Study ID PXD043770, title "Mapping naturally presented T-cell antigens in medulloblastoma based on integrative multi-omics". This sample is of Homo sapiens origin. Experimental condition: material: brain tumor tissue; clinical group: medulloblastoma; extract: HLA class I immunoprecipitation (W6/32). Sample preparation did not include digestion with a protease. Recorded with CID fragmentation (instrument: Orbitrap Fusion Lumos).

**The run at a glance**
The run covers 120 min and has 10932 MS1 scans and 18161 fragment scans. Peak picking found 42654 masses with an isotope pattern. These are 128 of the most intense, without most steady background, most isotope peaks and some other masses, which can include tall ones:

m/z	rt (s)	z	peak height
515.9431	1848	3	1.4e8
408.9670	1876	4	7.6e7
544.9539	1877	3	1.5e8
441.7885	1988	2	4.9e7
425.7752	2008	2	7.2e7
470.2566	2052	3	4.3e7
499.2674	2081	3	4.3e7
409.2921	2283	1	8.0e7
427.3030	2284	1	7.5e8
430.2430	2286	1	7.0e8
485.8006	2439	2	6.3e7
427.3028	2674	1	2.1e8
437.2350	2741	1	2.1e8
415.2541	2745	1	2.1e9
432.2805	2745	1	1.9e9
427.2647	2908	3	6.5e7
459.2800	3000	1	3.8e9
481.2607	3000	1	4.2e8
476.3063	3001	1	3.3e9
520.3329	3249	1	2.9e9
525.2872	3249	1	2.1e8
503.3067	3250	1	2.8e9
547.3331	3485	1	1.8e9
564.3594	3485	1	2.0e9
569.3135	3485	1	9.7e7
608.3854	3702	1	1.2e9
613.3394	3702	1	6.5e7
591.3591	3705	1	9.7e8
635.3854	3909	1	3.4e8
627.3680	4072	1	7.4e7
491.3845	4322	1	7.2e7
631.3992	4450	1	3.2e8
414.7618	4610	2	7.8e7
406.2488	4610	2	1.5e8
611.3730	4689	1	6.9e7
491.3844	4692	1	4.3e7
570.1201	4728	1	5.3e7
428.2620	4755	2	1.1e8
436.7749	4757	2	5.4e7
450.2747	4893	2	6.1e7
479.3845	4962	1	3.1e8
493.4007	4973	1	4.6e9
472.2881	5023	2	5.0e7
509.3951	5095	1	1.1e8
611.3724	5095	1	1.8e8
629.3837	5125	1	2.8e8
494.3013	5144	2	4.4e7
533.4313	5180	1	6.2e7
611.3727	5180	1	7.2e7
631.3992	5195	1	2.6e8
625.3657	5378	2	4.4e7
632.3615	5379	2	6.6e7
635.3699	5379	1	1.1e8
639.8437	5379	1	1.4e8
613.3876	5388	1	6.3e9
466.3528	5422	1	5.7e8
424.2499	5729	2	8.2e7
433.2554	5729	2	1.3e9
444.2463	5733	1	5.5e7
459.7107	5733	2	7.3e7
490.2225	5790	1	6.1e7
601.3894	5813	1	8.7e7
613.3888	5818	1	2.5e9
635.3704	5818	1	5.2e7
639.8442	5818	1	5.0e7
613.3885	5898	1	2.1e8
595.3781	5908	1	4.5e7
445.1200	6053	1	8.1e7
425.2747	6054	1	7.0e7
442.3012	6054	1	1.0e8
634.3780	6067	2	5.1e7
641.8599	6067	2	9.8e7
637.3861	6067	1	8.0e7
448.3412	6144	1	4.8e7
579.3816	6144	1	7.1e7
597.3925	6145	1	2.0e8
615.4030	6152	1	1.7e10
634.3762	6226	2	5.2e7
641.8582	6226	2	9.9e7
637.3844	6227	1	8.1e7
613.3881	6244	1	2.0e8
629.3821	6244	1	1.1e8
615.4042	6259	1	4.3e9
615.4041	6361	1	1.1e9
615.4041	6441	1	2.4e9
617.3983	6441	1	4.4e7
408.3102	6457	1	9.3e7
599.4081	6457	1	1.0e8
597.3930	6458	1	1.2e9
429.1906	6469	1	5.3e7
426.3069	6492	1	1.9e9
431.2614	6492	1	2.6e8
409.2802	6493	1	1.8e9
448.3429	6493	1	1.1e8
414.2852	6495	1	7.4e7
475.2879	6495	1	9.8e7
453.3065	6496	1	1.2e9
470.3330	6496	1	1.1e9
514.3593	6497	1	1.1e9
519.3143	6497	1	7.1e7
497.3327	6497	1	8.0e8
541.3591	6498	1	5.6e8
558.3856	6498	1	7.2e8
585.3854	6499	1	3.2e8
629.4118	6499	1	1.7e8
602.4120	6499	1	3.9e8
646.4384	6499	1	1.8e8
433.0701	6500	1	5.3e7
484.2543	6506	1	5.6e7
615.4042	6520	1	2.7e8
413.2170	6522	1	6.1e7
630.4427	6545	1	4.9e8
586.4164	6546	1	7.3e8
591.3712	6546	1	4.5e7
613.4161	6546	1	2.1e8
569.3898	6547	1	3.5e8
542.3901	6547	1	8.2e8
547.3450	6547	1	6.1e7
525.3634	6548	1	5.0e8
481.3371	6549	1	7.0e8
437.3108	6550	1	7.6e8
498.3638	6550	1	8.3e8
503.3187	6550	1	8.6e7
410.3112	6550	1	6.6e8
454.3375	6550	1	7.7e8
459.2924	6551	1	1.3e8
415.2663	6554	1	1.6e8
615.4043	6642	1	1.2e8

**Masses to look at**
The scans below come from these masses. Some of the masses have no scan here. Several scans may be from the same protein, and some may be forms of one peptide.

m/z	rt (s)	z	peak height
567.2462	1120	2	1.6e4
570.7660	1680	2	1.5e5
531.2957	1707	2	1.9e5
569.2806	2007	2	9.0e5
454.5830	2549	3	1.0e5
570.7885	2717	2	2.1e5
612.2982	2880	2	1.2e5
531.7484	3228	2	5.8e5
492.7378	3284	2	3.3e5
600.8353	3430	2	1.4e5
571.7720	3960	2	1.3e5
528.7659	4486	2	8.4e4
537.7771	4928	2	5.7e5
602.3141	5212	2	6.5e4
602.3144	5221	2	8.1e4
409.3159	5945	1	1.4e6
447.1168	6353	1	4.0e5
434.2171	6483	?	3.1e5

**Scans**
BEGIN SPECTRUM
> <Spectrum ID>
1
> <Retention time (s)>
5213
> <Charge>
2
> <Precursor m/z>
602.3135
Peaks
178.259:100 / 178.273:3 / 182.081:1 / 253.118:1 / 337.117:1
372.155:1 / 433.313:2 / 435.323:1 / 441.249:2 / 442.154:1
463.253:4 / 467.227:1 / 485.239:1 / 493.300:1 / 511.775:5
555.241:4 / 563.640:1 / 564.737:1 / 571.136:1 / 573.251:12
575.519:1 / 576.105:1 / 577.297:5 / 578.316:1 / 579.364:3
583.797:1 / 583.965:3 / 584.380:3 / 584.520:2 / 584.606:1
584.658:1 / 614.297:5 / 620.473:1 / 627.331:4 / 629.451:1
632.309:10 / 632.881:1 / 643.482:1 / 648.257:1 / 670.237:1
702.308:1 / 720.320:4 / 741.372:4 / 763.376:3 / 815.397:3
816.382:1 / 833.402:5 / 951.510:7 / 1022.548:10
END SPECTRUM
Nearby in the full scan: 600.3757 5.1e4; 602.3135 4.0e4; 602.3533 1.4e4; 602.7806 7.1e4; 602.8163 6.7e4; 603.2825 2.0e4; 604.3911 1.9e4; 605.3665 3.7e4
Likeliest peptide: FPPVWNPIAY (confidence 99%)
Protein: Amine oxidase [flavin-containing] A (MAOA, P21397)
Assignments: y1+ = 182.081; y2+ = 253.118; b4+ = 441.249; y4+ = 463.253; y5+ = 577.297; b5+ = 627.331; b6+ = 741.372; y6+ = 763.376; b8+ = 951.510; b9+ = 1022.548

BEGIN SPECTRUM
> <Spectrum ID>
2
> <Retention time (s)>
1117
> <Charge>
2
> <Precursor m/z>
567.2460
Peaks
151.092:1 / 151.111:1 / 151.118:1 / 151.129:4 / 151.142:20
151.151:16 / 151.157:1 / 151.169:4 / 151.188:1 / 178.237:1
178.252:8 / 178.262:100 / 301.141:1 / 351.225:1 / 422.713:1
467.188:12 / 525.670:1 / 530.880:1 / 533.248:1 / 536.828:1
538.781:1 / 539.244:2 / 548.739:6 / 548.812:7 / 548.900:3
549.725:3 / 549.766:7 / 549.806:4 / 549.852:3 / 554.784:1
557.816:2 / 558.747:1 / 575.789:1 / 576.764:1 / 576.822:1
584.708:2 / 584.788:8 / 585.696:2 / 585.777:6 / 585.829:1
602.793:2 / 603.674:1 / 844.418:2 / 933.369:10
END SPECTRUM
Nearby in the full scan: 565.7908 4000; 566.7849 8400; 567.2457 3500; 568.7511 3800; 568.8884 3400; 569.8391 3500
Likeliest peptide: unknown

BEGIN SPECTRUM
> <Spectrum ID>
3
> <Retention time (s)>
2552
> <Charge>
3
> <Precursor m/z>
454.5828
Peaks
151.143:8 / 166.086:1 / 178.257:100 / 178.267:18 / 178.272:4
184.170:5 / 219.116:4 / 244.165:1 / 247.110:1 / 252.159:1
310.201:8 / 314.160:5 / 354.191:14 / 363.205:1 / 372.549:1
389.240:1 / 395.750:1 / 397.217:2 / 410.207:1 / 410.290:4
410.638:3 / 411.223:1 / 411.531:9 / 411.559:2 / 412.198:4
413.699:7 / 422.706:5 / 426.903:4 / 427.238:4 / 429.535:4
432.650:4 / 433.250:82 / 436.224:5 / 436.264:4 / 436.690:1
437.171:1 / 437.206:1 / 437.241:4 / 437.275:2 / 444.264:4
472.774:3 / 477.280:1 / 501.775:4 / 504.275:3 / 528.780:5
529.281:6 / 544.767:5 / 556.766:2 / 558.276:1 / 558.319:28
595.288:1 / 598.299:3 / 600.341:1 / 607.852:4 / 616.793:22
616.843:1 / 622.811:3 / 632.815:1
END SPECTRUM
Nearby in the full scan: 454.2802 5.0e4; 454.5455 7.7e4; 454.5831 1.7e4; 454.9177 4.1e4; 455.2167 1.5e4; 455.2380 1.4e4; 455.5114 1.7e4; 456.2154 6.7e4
Likeliest peptide: M(ox)VIDLEKQIEK (confidence 90%)
Protein: Pre-mRNA-splicing factor SYF2 (SYF2, O95926)
Assignments: a2+ = 219.116; b2+ = 247.110; y9+++ = 372.549; y3+ = 389.240; b4-CH4SO+ = 411.223; precursor-CH4SO+++ = 433.250; y7++ = 444.264; y8++ = 501.775; y9++ = 558.319; y10++ = 607.852

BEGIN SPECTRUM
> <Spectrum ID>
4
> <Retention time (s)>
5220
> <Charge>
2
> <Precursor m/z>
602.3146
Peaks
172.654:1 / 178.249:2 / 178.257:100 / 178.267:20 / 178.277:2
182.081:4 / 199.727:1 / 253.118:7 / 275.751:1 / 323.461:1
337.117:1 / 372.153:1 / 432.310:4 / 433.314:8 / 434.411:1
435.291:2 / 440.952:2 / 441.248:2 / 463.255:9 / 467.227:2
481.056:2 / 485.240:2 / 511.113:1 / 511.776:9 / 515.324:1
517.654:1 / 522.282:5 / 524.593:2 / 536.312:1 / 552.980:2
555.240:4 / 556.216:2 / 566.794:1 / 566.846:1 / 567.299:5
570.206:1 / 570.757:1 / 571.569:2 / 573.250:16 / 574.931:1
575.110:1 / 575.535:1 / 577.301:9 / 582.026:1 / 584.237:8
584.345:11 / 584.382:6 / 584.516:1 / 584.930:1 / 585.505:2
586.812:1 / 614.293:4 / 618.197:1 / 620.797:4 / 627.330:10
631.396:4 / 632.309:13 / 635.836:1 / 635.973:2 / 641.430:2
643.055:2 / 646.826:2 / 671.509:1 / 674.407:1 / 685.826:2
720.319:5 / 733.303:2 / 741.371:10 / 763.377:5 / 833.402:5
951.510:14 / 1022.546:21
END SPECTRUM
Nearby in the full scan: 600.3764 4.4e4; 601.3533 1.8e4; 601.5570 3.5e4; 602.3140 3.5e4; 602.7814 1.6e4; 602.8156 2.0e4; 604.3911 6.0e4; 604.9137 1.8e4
The same precursor as scan 1 and at about the same time. Shared peaks include scan 1's b6+, b8+, b9+, y1+, y2+, y4+, y5+ and y6+.
Likeliest peptide: FPPVWNPIAY (confidence 99%)
Protein: Amine oxidase [flavin-containing] A (MAOA, P21397)
Assignments: y1+ = 182.081; y2+ = 253.118; b4+ = 441.248; y4+ = 463.255; y5+ = 577.301; b5+ = 627.330; b6+ = 741.371; y6+ = 763.377; b8+ = 951.510; b9+ = 1022.546

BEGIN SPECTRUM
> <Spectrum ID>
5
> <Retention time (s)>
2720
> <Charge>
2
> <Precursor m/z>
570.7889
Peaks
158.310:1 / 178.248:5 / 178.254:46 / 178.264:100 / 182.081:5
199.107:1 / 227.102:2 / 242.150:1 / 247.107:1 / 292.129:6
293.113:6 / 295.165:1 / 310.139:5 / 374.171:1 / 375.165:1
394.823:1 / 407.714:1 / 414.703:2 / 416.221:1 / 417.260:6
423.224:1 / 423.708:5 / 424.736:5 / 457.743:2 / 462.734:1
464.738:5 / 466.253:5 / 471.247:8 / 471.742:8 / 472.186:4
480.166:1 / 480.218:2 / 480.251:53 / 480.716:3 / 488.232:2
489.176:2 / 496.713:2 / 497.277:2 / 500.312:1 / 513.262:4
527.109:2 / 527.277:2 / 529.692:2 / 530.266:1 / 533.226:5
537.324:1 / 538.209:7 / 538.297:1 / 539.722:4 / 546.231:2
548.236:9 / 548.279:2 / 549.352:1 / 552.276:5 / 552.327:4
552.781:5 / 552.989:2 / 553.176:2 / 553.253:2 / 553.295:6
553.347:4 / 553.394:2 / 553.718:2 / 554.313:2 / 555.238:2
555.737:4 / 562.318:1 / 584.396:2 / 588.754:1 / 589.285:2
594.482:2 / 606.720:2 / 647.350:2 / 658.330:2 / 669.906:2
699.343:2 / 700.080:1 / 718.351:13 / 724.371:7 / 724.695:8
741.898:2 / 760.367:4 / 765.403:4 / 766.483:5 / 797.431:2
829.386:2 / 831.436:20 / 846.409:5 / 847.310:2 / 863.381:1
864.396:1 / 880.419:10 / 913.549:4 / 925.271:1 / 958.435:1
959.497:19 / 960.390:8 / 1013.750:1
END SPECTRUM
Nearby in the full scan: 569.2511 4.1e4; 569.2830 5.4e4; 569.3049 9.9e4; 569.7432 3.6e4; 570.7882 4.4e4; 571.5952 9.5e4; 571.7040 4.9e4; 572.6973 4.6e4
Likeliest peptide: FIRDGELQY (confidence 99%)
Protein: Protein angel homolog 1 (ANGEL1, Q9UNK9)
Assignments: y1+ = 182.081; y2-H2O+ = 292.129; y2-NH3+ = 293.113; y2+ = 310.139; b7++ = 416.221; b3+ = 417.260; y3+ = 423.224; b8-H2O++ = 471.247; b8-NH3++ = 471.742; b8++ = 480.251; b6+ = 718.351; b7+ = 831.436; y7-NH3+ = 863.381; y7+ = 880.419; b8+ = 959.497

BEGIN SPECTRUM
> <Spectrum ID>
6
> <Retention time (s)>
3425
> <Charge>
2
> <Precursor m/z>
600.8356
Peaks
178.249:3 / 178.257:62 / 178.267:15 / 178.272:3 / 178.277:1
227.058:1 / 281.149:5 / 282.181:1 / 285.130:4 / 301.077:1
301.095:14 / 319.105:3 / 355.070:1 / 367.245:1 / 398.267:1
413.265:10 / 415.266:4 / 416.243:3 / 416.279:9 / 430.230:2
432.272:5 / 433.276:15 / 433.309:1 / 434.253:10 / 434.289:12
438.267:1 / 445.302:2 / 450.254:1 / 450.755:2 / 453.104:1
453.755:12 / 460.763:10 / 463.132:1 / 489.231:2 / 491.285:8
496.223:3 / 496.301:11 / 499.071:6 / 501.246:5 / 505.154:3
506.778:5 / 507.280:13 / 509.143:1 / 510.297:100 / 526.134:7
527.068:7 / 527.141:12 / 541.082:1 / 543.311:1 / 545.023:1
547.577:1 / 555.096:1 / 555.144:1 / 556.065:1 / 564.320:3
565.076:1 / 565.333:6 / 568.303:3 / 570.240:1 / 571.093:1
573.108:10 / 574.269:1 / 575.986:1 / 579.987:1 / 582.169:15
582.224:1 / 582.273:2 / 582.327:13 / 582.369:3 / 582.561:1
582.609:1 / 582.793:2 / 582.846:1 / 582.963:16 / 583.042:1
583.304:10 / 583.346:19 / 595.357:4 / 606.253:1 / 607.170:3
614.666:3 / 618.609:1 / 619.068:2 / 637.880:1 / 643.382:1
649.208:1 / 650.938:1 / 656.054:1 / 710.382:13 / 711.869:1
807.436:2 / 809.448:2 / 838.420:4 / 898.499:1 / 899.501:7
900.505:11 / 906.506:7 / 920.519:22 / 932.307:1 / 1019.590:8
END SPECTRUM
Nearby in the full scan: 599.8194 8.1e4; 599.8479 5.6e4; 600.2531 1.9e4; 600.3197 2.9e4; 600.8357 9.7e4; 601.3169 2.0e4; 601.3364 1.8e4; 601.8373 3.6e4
Likeliest peptide: LPREVDPLVY (confidence 99%)
Protein: 26S proteasome regulatory subunit 10B (PSMC6, P62333)
Assignments: y2+ = 281.149; b3+ = 367.245; b8++ = 460.763; y4+ = 491.285; b9++ = 510.297; b5+ = 595.357; b6+ = 710.382; b7+ = 807.436; b8+ = 920.519; b9+ = 1019.590

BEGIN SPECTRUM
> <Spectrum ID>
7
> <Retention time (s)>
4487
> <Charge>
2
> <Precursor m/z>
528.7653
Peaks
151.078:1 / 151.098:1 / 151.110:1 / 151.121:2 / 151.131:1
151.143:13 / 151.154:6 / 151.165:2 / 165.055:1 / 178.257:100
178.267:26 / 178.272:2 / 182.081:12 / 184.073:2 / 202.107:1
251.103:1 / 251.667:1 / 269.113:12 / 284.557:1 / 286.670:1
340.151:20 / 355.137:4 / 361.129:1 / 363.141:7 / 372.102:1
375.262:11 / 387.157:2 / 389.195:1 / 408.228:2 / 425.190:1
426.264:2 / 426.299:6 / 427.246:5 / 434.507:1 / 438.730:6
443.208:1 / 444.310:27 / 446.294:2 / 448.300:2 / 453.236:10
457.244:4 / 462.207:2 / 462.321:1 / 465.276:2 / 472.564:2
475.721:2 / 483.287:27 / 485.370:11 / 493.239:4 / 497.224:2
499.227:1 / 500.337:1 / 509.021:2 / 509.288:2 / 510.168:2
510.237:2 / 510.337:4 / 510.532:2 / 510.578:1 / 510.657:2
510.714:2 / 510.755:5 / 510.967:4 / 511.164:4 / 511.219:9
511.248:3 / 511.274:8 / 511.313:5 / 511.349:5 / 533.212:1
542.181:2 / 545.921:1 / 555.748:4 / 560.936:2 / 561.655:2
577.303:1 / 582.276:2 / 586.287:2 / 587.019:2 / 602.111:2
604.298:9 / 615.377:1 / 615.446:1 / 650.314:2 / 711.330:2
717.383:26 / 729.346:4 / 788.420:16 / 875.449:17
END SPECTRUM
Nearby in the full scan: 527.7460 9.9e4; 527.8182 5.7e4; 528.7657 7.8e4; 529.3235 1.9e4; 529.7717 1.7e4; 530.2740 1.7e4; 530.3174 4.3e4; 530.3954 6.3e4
Likeliest peptide: EVVFELASY (confidence 99%)
Protein: FERM domain-containing protein 4A (FRMD4A, Q9P2Q2)
Assignments: y1+ = 182.081; y2-H2O+ = 251.103; y2+ = 269.113; y3+ = 340.151; y4+ = 453.236; b4-H2O+ = 457.244; y5+ = 582.276; b5-H2O+ = 586.287; b5+ = 604.298; y6-H2O+ = 711.330; b6+ = 717.383; y6+ = 729.346; b7+ = 788.420; b8+ = 875.449

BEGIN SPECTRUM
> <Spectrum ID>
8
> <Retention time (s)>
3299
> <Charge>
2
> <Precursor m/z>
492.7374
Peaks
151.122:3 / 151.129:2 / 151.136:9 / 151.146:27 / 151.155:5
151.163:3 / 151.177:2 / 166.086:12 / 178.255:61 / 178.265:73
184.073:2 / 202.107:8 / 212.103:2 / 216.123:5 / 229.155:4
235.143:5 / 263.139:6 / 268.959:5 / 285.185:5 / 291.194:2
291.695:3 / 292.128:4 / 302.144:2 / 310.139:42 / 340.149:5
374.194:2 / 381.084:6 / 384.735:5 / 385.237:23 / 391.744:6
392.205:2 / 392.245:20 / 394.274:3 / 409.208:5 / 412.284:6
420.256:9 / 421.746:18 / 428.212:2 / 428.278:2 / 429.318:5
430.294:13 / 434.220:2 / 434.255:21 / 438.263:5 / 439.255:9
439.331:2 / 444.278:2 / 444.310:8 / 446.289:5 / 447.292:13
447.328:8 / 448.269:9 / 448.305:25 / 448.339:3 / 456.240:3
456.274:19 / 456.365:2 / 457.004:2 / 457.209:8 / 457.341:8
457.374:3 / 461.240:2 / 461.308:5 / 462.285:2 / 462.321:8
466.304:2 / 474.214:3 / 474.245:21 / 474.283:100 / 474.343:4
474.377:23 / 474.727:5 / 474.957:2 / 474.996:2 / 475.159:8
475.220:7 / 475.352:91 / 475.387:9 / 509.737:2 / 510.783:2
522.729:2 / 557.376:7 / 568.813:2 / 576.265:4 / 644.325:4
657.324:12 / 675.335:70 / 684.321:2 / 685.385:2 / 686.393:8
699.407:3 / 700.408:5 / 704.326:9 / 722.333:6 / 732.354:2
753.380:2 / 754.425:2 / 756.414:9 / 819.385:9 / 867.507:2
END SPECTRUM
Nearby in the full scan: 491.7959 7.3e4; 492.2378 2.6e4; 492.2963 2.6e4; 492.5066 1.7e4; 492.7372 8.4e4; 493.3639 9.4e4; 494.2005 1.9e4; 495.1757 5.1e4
Likeliest peptide: YVPESVGSF (confidence 99%)
Protein: Semaphorin-4C (SEMA4C, Q9C0C4)
Assignments: y1+ = 166.086; a2+ = 235.143; b2+ = 263.139; y3-H2O+ = 292.128; y3+ = 310.139; y4+ = 409.208; b5+ = 576.265; b6-H2O+ = 657.324; b6+ = 675.335; y7-H2O+ = 704.326; y7+ = 722.333; b7+ = 732.354; b8+ = 819.385

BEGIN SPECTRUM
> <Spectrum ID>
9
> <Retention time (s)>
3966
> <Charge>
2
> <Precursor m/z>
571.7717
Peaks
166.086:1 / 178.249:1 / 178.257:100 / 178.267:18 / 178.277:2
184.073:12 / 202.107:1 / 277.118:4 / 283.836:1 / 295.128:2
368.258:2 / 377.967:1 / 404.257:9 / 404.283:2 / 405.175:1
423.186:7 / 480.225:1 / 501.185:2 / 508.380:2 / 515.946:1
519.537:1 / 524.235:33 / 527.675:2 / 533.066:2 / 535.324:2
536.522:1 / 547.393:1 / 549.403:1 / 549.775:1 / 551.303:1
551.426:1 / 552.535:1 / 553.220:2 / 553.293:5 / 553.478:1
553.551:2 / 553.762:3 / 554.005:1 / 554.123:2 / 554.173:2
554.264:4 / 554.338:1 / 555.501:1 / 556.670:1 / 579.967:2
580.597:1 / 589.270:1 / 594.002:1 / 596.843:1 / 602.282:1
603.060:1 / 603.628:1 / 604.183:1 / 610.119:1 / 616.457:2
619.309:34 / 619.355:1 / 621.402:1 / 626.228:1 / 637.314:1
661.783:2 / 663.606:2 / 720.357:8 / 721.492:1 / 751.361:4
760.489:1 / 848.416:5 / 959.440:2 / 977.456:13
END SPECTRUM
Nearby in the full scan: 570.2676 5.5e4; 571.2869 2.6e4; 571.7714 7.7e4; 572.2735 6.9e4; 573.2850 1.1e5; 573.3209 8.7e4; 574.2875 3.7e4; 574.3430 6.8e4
Likeliest peptide: EVYNLTQEF (confidence 99%)
Protein: Spermine oxidase (SMOX, Q9NWM0)
Assignments: y1+ = 166.086; y2-H2O+ = 277.118; y2+ = 295.128; y3-H2O+ = 405.175; y3+ = 423.186; y4+ = 524.235; b5-NH3+ = 602.282; b5+ = 619.309; y5+ = 637.314; b6+ = 720.357; y6+ = 751.361; b7+ = 848.416; b8-H2O+ = 959.440; b8+ = 977.456

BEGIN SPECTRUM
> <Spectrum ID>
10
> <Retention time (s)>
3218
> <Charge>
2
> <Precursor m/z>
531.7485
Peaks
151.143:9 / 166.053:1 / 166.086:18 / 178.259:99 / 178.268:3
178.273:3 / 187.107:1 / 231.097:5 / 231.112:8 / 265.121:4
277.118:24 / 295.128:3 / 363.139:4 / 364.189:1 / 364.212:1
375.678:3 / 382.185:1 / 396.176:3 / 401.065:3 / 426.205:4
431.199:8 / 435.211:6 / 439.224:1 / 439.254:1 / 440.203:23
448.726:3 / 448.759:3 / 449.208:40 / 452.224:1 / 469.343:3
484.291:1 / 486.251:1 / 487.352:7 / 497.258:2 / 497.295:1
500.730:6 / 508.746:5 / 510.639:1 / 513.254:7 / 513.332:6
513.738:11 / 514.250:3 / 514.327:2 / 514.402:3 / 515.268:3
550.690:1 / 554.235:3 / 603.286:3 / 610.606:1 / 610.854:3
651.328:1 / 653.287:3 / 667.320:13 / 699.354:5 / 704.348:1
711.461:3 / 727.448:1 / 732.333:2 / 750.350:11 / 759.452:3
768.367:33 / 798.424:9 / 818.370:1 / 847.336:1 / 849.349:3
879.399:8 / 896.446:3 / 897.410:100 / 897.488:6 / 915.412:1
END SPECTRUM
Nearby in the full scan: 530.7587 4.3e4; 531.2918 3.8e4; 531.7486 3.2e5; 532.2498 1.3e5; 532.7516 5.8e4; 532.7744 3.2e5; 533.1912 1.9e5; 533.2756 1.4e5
Likeliest peptide: FPHGDLTEF (confidence 99%)
Protein: Nischarin (NISCH, Q9Y2I1)
Assignments: y1+ = 166.086; internal TE = 231.097; y2-H2O+ = 277.118; y2+ = 295.128; b7-H2O++ = 375.678; b3+ = 382.185; y3+ = 396.176; b8-H2O++ = 440.203; b8++ = 449.208; b5+ = 554.235; b6+ = 667.320; b7-H2O+ = 750.350; b7+ = 768.367; y7+ = 818.370; b8-H2O+ = 879.399; b8+ = 897.410; y8+ = 915.412

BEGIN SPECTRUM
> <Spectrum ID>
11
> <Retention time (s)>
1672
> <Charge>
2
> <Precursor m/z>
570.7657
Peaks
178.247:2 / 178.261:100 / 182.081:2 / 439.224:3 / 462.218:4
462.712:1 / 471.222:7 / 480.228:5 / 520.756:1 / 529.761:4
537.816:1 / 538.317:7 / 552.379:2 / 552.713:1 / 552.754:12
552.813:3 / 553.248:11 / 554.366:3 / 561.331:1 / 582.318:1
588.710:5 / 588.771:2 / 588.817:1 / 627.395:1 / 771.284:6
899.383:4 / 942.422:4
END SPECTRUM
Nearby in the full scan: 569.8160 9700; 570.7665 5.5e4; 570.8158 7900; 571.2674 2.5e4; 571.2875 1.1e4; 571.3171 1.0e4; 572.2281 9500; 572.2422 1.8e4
Likeliest peptide: QIKPDM(ox)ETY (confidence 99%)
Protein: Pre-mRNA-splicing factor SYF2 (SYF2, O95926)
Assignments: y1+ = 182.081; b8-H2O++ = 471.222; b8++ = 480.228; b5+ = 582.318; y6+ = 771.284; y7+ = 899.383; b8-NH3+ = 942.422

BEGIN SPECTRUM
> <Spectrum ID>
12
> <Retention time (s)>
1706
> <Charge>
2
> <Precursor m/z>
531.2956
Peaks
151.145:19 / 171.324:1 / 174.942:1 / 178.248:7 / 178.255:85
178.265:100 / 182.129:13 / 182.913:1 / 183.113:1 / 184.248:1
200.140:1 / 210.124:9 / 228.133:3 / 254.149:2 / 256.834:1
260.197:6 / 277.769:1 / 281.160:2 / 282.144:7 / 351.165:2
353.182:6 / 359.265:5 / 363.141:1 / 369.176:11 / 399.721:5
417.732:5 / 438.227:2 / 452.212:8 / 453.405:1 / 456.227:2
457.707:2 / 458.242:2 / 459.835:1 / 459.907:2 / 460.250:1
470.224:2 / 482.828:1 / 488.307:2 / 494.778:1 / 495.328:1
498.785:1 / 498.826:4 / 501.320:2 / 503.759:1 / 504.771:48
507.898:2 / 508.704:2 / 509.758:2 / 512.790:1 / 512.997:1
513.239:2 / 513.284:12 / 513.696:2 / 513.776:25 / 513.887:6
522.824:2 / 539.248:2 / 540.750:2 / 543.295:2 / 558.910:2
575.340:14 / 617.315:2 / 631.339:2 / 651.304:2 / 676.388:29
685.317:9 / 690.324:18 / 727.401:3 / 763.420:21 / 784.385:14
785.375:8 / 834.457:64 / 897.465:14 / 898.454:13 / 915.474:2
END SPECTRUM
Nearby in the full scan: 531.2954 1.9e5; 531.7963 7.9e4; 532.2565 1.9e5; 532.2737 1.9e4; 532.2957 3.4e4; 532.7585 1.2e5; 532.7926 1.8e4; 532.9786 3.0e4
Likeliest peptide: QVASTSEVLK (confidence 99%)
Protein: von Willebrand factor (VWF, P04275)
Assignments: a2+ = 200.140; b2-H2O+ = 210.124; b2+ = 228.133; y2+ = 260.197; b3-H2O+ = 281.160; b3-NH3+ = 282.144; y3+ = 359.265; b4-NH3+ = 369.176; y8++ = 417.732; b5-NH3+ = 470.224; y4+ = 488.307; y5+ = 575.340; y6+ = 676.388; b7-H2O+ = 685.317; y7+ = 763.420; b8-H2O+ = 784.385; y8+ = 834.457; b9-H2O+ = 897.465; b9-NH3+ = 898.454; b9+ = 915.474

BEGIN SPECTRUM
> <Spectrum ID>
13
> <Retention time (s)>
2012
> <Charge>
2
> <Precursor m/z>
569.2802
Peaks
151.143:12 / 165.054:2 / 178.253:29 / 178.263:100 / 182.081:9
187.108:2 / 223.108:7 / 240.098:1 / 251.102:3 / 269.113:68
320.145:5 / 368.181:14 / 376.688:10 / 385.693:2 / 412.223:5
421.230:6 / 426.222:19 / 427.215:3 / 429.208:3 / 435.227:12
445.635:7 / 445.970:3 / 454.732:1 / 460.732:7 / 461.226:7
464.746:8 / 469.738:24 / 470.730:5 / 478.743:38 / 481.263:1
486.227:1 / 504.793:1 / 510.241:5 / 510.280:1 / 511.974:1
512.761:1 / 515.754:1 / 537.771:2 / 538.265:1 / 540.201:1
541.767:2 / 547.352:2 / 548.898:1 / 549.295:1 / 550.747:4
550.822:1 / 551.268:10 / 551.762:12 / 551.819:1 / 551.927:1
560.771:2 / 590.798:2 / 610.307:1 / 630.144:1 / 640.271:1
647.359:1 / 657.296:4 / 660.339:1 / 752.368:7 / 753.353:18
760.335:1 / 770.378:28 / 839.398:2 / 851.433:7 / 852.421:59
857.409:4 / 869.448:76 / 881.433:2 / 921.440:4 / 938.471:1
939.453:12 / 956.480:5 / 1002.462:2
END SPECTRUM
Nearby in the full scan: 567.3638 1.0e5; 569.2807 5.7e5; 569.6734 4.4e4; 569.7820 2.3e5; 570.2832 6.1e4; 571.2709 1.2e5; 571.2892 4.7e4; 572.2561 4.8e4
Likeliest peptide: QQRDEIVSY (confidence 99%)
Protein: von Willebrand factor (VWF, P04275)
Assignments: y1+ = 182.081; internal VS = 187.108; b2-NH3+ = 240.098; y2-H2O+ = 251.102; y2+ = 269.113; b5-H2O++ = 320.145; y3+ = 368.181; b6-H2O++ = 376.688; b6++ = 385.693; b7-H2O++ = 426.222; b7++ = 435.227; b8-H2O++ = 469.738; b8++ = 478.743; y4+ = 481.263; b4-H2O+ = 510.241; precursor-NH3++ = 560.771; y5+ = 610.307; b5-NH3+ = 640.271; b5+ = 657.296; b6-H2O+ = 752.368; b6-NH3+ = 753.353; b6+ = 770.378; b7-H2O+ = 851.433; b7-NH3+ = 852.421; b7+ = 869.448; y7+ = 881.433; b8-H2O+ = 938.471; b8-NH3+ = 939.453; b8+ = 956.480

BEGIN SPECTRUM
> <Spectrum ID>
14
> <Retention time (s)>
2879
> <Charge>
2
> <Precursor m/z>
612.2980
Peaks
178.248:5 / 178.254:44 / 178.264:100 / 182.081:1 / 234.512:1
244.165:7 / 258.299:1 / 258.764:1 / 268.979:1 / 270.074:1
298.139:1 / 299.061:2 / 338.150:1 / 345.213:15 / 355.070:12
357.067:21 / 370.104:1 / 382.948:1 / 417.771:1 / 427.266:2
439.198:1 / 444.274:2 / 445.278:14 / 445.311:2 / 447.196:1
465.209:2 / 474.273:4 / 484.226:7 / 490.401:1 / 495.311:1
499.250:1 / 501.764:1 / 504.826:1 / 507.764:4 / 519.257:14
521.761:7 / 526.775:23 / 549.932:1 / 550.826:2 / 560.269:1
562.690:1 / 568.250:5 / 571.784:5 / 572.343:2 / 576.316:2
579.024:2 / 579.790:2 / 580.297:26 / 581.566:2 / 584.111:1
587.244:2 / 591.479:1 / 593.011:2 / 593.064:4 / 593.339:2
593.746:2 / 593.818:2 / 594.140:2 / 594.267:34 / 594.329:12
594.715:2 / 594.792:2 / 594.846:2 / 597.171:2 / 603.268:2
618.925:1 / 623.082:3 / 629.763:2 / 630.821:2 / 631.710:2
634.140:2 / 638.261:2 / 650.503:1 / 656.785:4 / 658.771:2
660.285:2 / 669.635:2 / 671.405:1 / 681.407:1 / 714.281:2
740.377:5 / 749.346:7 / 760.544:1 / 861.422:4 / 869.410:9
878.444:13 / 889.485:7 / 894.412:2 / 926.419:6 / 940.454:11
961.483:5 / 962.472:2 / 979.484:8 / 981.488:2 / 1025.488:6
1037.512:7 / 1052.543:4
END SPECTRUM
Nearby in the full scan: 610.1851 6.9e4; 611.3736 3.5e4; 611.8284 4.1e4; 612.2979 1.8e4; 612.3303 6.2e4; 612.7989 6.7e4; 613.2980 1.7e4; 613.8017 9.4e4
Likeliest peptide: WPAEM(ox)RVGVY (confidence 90%)
Protein: Translocation protein SEC62 (SEC62, Q99442)
Assignments: y1+ = 182.081; b4+ = 484.226; y9++ = 519.257; b9++ = 521.761; y5-NH3+ = 576.316; precursor-CH4SO++ = 580.297; y5+ = 593.339; y6+ = 740.377; y7+ = 869.410; b8-NH3+ = 926.419; y8+ = 940.454; b9-NH3+ = 1025.488; y9+ = 1037.512
Likely also present: AVYGM(ox)LNLTPK (2+), giving y2+ = 244.165; y3+ = 345.213; y5+ = 572.343; b8+ = 878.444; y8+ = 889.485; b9+ = 979.484; y9+ = 1052.543

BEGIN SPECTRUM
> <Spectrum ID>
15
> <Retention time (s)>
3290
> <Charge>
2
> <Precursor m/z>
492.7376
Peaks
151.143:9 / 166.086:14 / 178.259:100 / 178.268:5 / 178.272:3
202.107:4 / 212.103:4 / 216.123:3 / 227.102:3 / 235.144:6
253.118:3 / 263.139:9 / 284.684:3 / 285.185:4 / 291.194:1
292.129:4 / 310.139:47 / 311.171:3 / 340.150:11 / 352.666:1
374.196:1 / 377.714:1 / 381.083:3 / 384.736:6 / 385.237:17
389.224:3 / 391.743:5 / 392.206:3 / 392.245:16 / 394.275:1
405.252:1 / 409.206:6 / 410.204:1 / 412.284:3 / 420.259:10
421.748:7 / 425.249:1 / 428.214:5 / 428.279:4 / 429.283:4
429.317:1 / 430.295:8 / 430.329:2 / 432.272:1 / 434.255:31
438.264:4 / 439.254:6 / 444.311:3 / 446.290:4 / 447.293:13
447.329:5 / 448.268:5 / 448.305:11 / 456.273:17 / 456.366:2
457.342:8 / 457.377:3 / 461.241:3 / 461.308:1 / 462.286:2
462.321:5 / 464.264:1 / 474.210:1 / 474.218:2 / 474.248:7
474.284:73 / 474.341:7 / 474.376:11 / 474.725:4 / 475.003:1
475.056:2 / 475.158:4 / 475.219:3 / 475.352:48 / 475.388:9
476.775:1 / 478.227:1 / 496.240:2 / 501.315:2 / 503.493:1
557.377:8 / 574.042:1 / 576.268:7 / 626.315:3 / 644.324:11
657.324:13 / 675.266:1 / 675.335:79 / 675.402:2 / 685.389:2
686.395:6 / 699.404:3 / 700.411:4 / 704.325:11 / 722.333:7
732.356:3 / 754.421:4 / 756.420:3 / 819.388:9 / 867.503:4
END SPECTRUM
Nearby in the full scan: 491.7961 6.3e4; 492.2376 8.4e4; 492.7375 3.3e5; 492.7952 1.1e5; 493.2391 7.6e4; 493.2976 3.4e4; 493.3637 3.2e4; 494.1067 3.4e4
The same precursor as scan 8 and at about the same time. The peaks in common include scan 8's b5+, b6+, b7+, b8+, y1+, y3+, y4+ and y7+.
Likeliest peptide: YVPESVGSF (confidence 99%)
Protein: Semaphorin-4C (SEMA4C, Q9C0C4)
Assignments: y1+ = 166.086; a2+ = 235.144; y2+ = 253.118; b2+ = 263.139; y3-H2O+ = 292.129; y3+ = 310.139; y4+ = 409.206; y5-H2O+ = 478.227; y5+ = 496.240; b5+ = 576.268; b6-H2O+ = 657.324; b6+ = 675.335; y7-H2O+ = 704.325; y7+ = 722.333; b7+ = 732.356; b8+ = 819.388

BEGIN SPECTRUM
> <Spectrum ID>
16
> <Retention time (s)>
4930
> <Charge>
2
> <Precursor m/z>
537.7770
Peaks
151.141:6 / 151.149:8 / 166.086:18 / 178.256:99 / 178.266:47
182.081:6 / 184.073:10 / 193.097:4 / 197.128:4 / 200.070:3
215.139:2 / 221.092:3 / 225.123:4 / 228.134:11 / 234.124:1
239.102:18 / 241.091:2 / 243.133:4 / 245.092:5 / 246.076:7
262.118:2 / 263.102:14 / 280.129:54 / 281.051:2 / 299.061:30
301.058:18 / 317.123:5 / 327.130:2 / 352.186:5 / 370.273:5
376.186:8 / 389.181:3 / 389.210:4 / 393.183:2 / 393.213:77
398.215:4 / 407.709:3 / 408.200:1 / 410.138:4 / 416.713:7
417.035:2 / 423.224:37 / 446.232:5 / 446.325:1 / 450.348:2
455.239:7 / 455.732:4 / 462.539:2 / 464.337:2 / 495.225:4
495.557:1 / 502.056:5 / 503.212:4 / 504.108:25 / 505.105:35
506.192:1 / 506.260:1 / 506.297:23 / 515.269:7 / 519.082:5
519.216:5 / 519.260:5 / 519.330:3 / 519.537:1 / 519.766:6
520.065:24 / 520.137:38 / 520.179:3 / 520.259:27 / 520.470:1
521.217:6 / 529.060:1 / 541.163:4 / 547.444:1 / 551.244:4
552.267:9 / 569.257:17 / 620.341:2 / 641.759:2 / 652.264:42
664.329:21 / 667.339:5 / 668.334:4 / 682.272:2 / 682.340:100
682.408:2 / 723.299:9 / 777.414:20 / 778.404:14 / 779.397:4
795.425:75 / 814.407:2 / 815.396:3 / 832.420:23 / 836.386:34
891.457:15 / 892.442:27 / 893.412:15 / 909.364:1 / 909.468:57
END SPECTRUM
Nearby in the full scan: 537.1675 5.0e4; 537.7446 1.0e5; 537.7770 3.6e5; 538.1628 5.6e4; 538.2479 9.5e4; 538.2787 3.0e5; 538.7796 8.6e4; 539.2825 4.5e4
Likeliest peptide: ELPDNILNF (confidence 99%)
Protein: Semaphorin-4C (SEMA4C, Q9C0C4)
Assignments: y1+ = 166.086; a2+ = 215.139; b2-H2O+ = 225.123; internal NI = 228.134; b2+ = 243.133; y2-H2O+ = 262.118; y2-NH3+ = 263.102; y2+ = 280.129; internal PDN = 327.130; y3-NH3+ = 376.186; y3+ = 393.213; y4+ = 506.297; b5-H2O+ = 551.244; b5+ = 569.257; y5+ = 620.341; b6-H2O+ = 664.329; internal PDNILN = 667.339; b6+ = 682.340; b7-H2O+ = 777.414; b7-NH3+ = 778.404; b7+ = 795.425; y7-H2O+ = 814.407; y7-NH3+ = 815.396; y7+ = 832.420; b8-H2O+ = 891.457; b8-NH3+ = 892.442; b8+ = 909.468
Likely also present: DM(ox)FLEALGY (2+), giving y1+ = 182.081; y2+ = 239.102; y3+ = 352.186; b3+ = 410.138; y4+ = 423.224; y5+ = 552.267; b5+ = 652.264; b6+ = 723.299; b7+ = 836.386; b8+ = 893.412

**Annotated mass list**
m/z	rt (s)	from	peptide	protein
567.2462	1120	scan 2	unknown	-
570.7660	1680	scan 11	QIKPDM(ox)ETY	SYF2
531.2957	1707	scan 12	QVASTSEVLK	VWF
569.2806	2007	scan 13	QQRDEIVSY	VWF
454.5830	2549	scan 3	M(ox)VIDLEKQIEK	SYF2
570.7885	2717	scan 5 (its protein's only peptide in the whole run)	FIRDGELQY	ANGEL1 (rests on one peptide)
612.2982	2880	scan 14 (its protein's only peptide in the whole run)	WPAEM(ox)RVGVY	SEC62 (rests on one peptide)
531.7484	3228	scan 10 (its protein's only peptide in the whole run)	FPHGDLTEF	NISCH (rests on one peptide)
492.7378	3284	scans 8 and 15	YVPESVGSF	SEMA4C
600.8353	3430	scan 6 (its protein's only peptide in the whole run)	LPREVDPLVY	PSMC6 (rests on one peptide)
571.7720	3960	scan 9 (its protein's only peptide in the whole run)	EVYNLTQEF	SMOX (rests on one peptide)
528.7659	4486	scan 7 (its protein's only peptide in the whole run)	EVVFELASY	FRMD4A (rests on one peptide)
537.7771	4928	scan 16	ELPDNILNF	SEMA4C
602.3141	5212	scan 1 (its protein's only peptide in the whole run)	FPPVWNPIAY	MAOA (rests on one peptide)
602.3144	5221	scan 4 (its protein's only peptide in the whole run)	FPPVWNPIAY	MAOA (rests on one peptide)
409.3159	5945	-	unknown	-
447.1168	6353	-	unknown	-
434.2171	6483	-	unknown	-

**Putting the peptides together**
- Scans 3 and 11: 2 peptides of Pre-mRNA-splicing factor SYF2 (SYF2, O95926). These scans cover residues 141-149 and 182-192 of its 243 residues.
- Scans 8, 15 and 16: 2 peptides of Semaphorin-4C (SEMA4C, Q9C0C4). These scans cover residues 220-228 and 385-393 of its 833 residues.
- Scans 12 and 13: 2 peptides of von Willebrand factor (VWF, P04275). These scans cover residues 1353-1362 and 1448-1456 of its 2813 residues.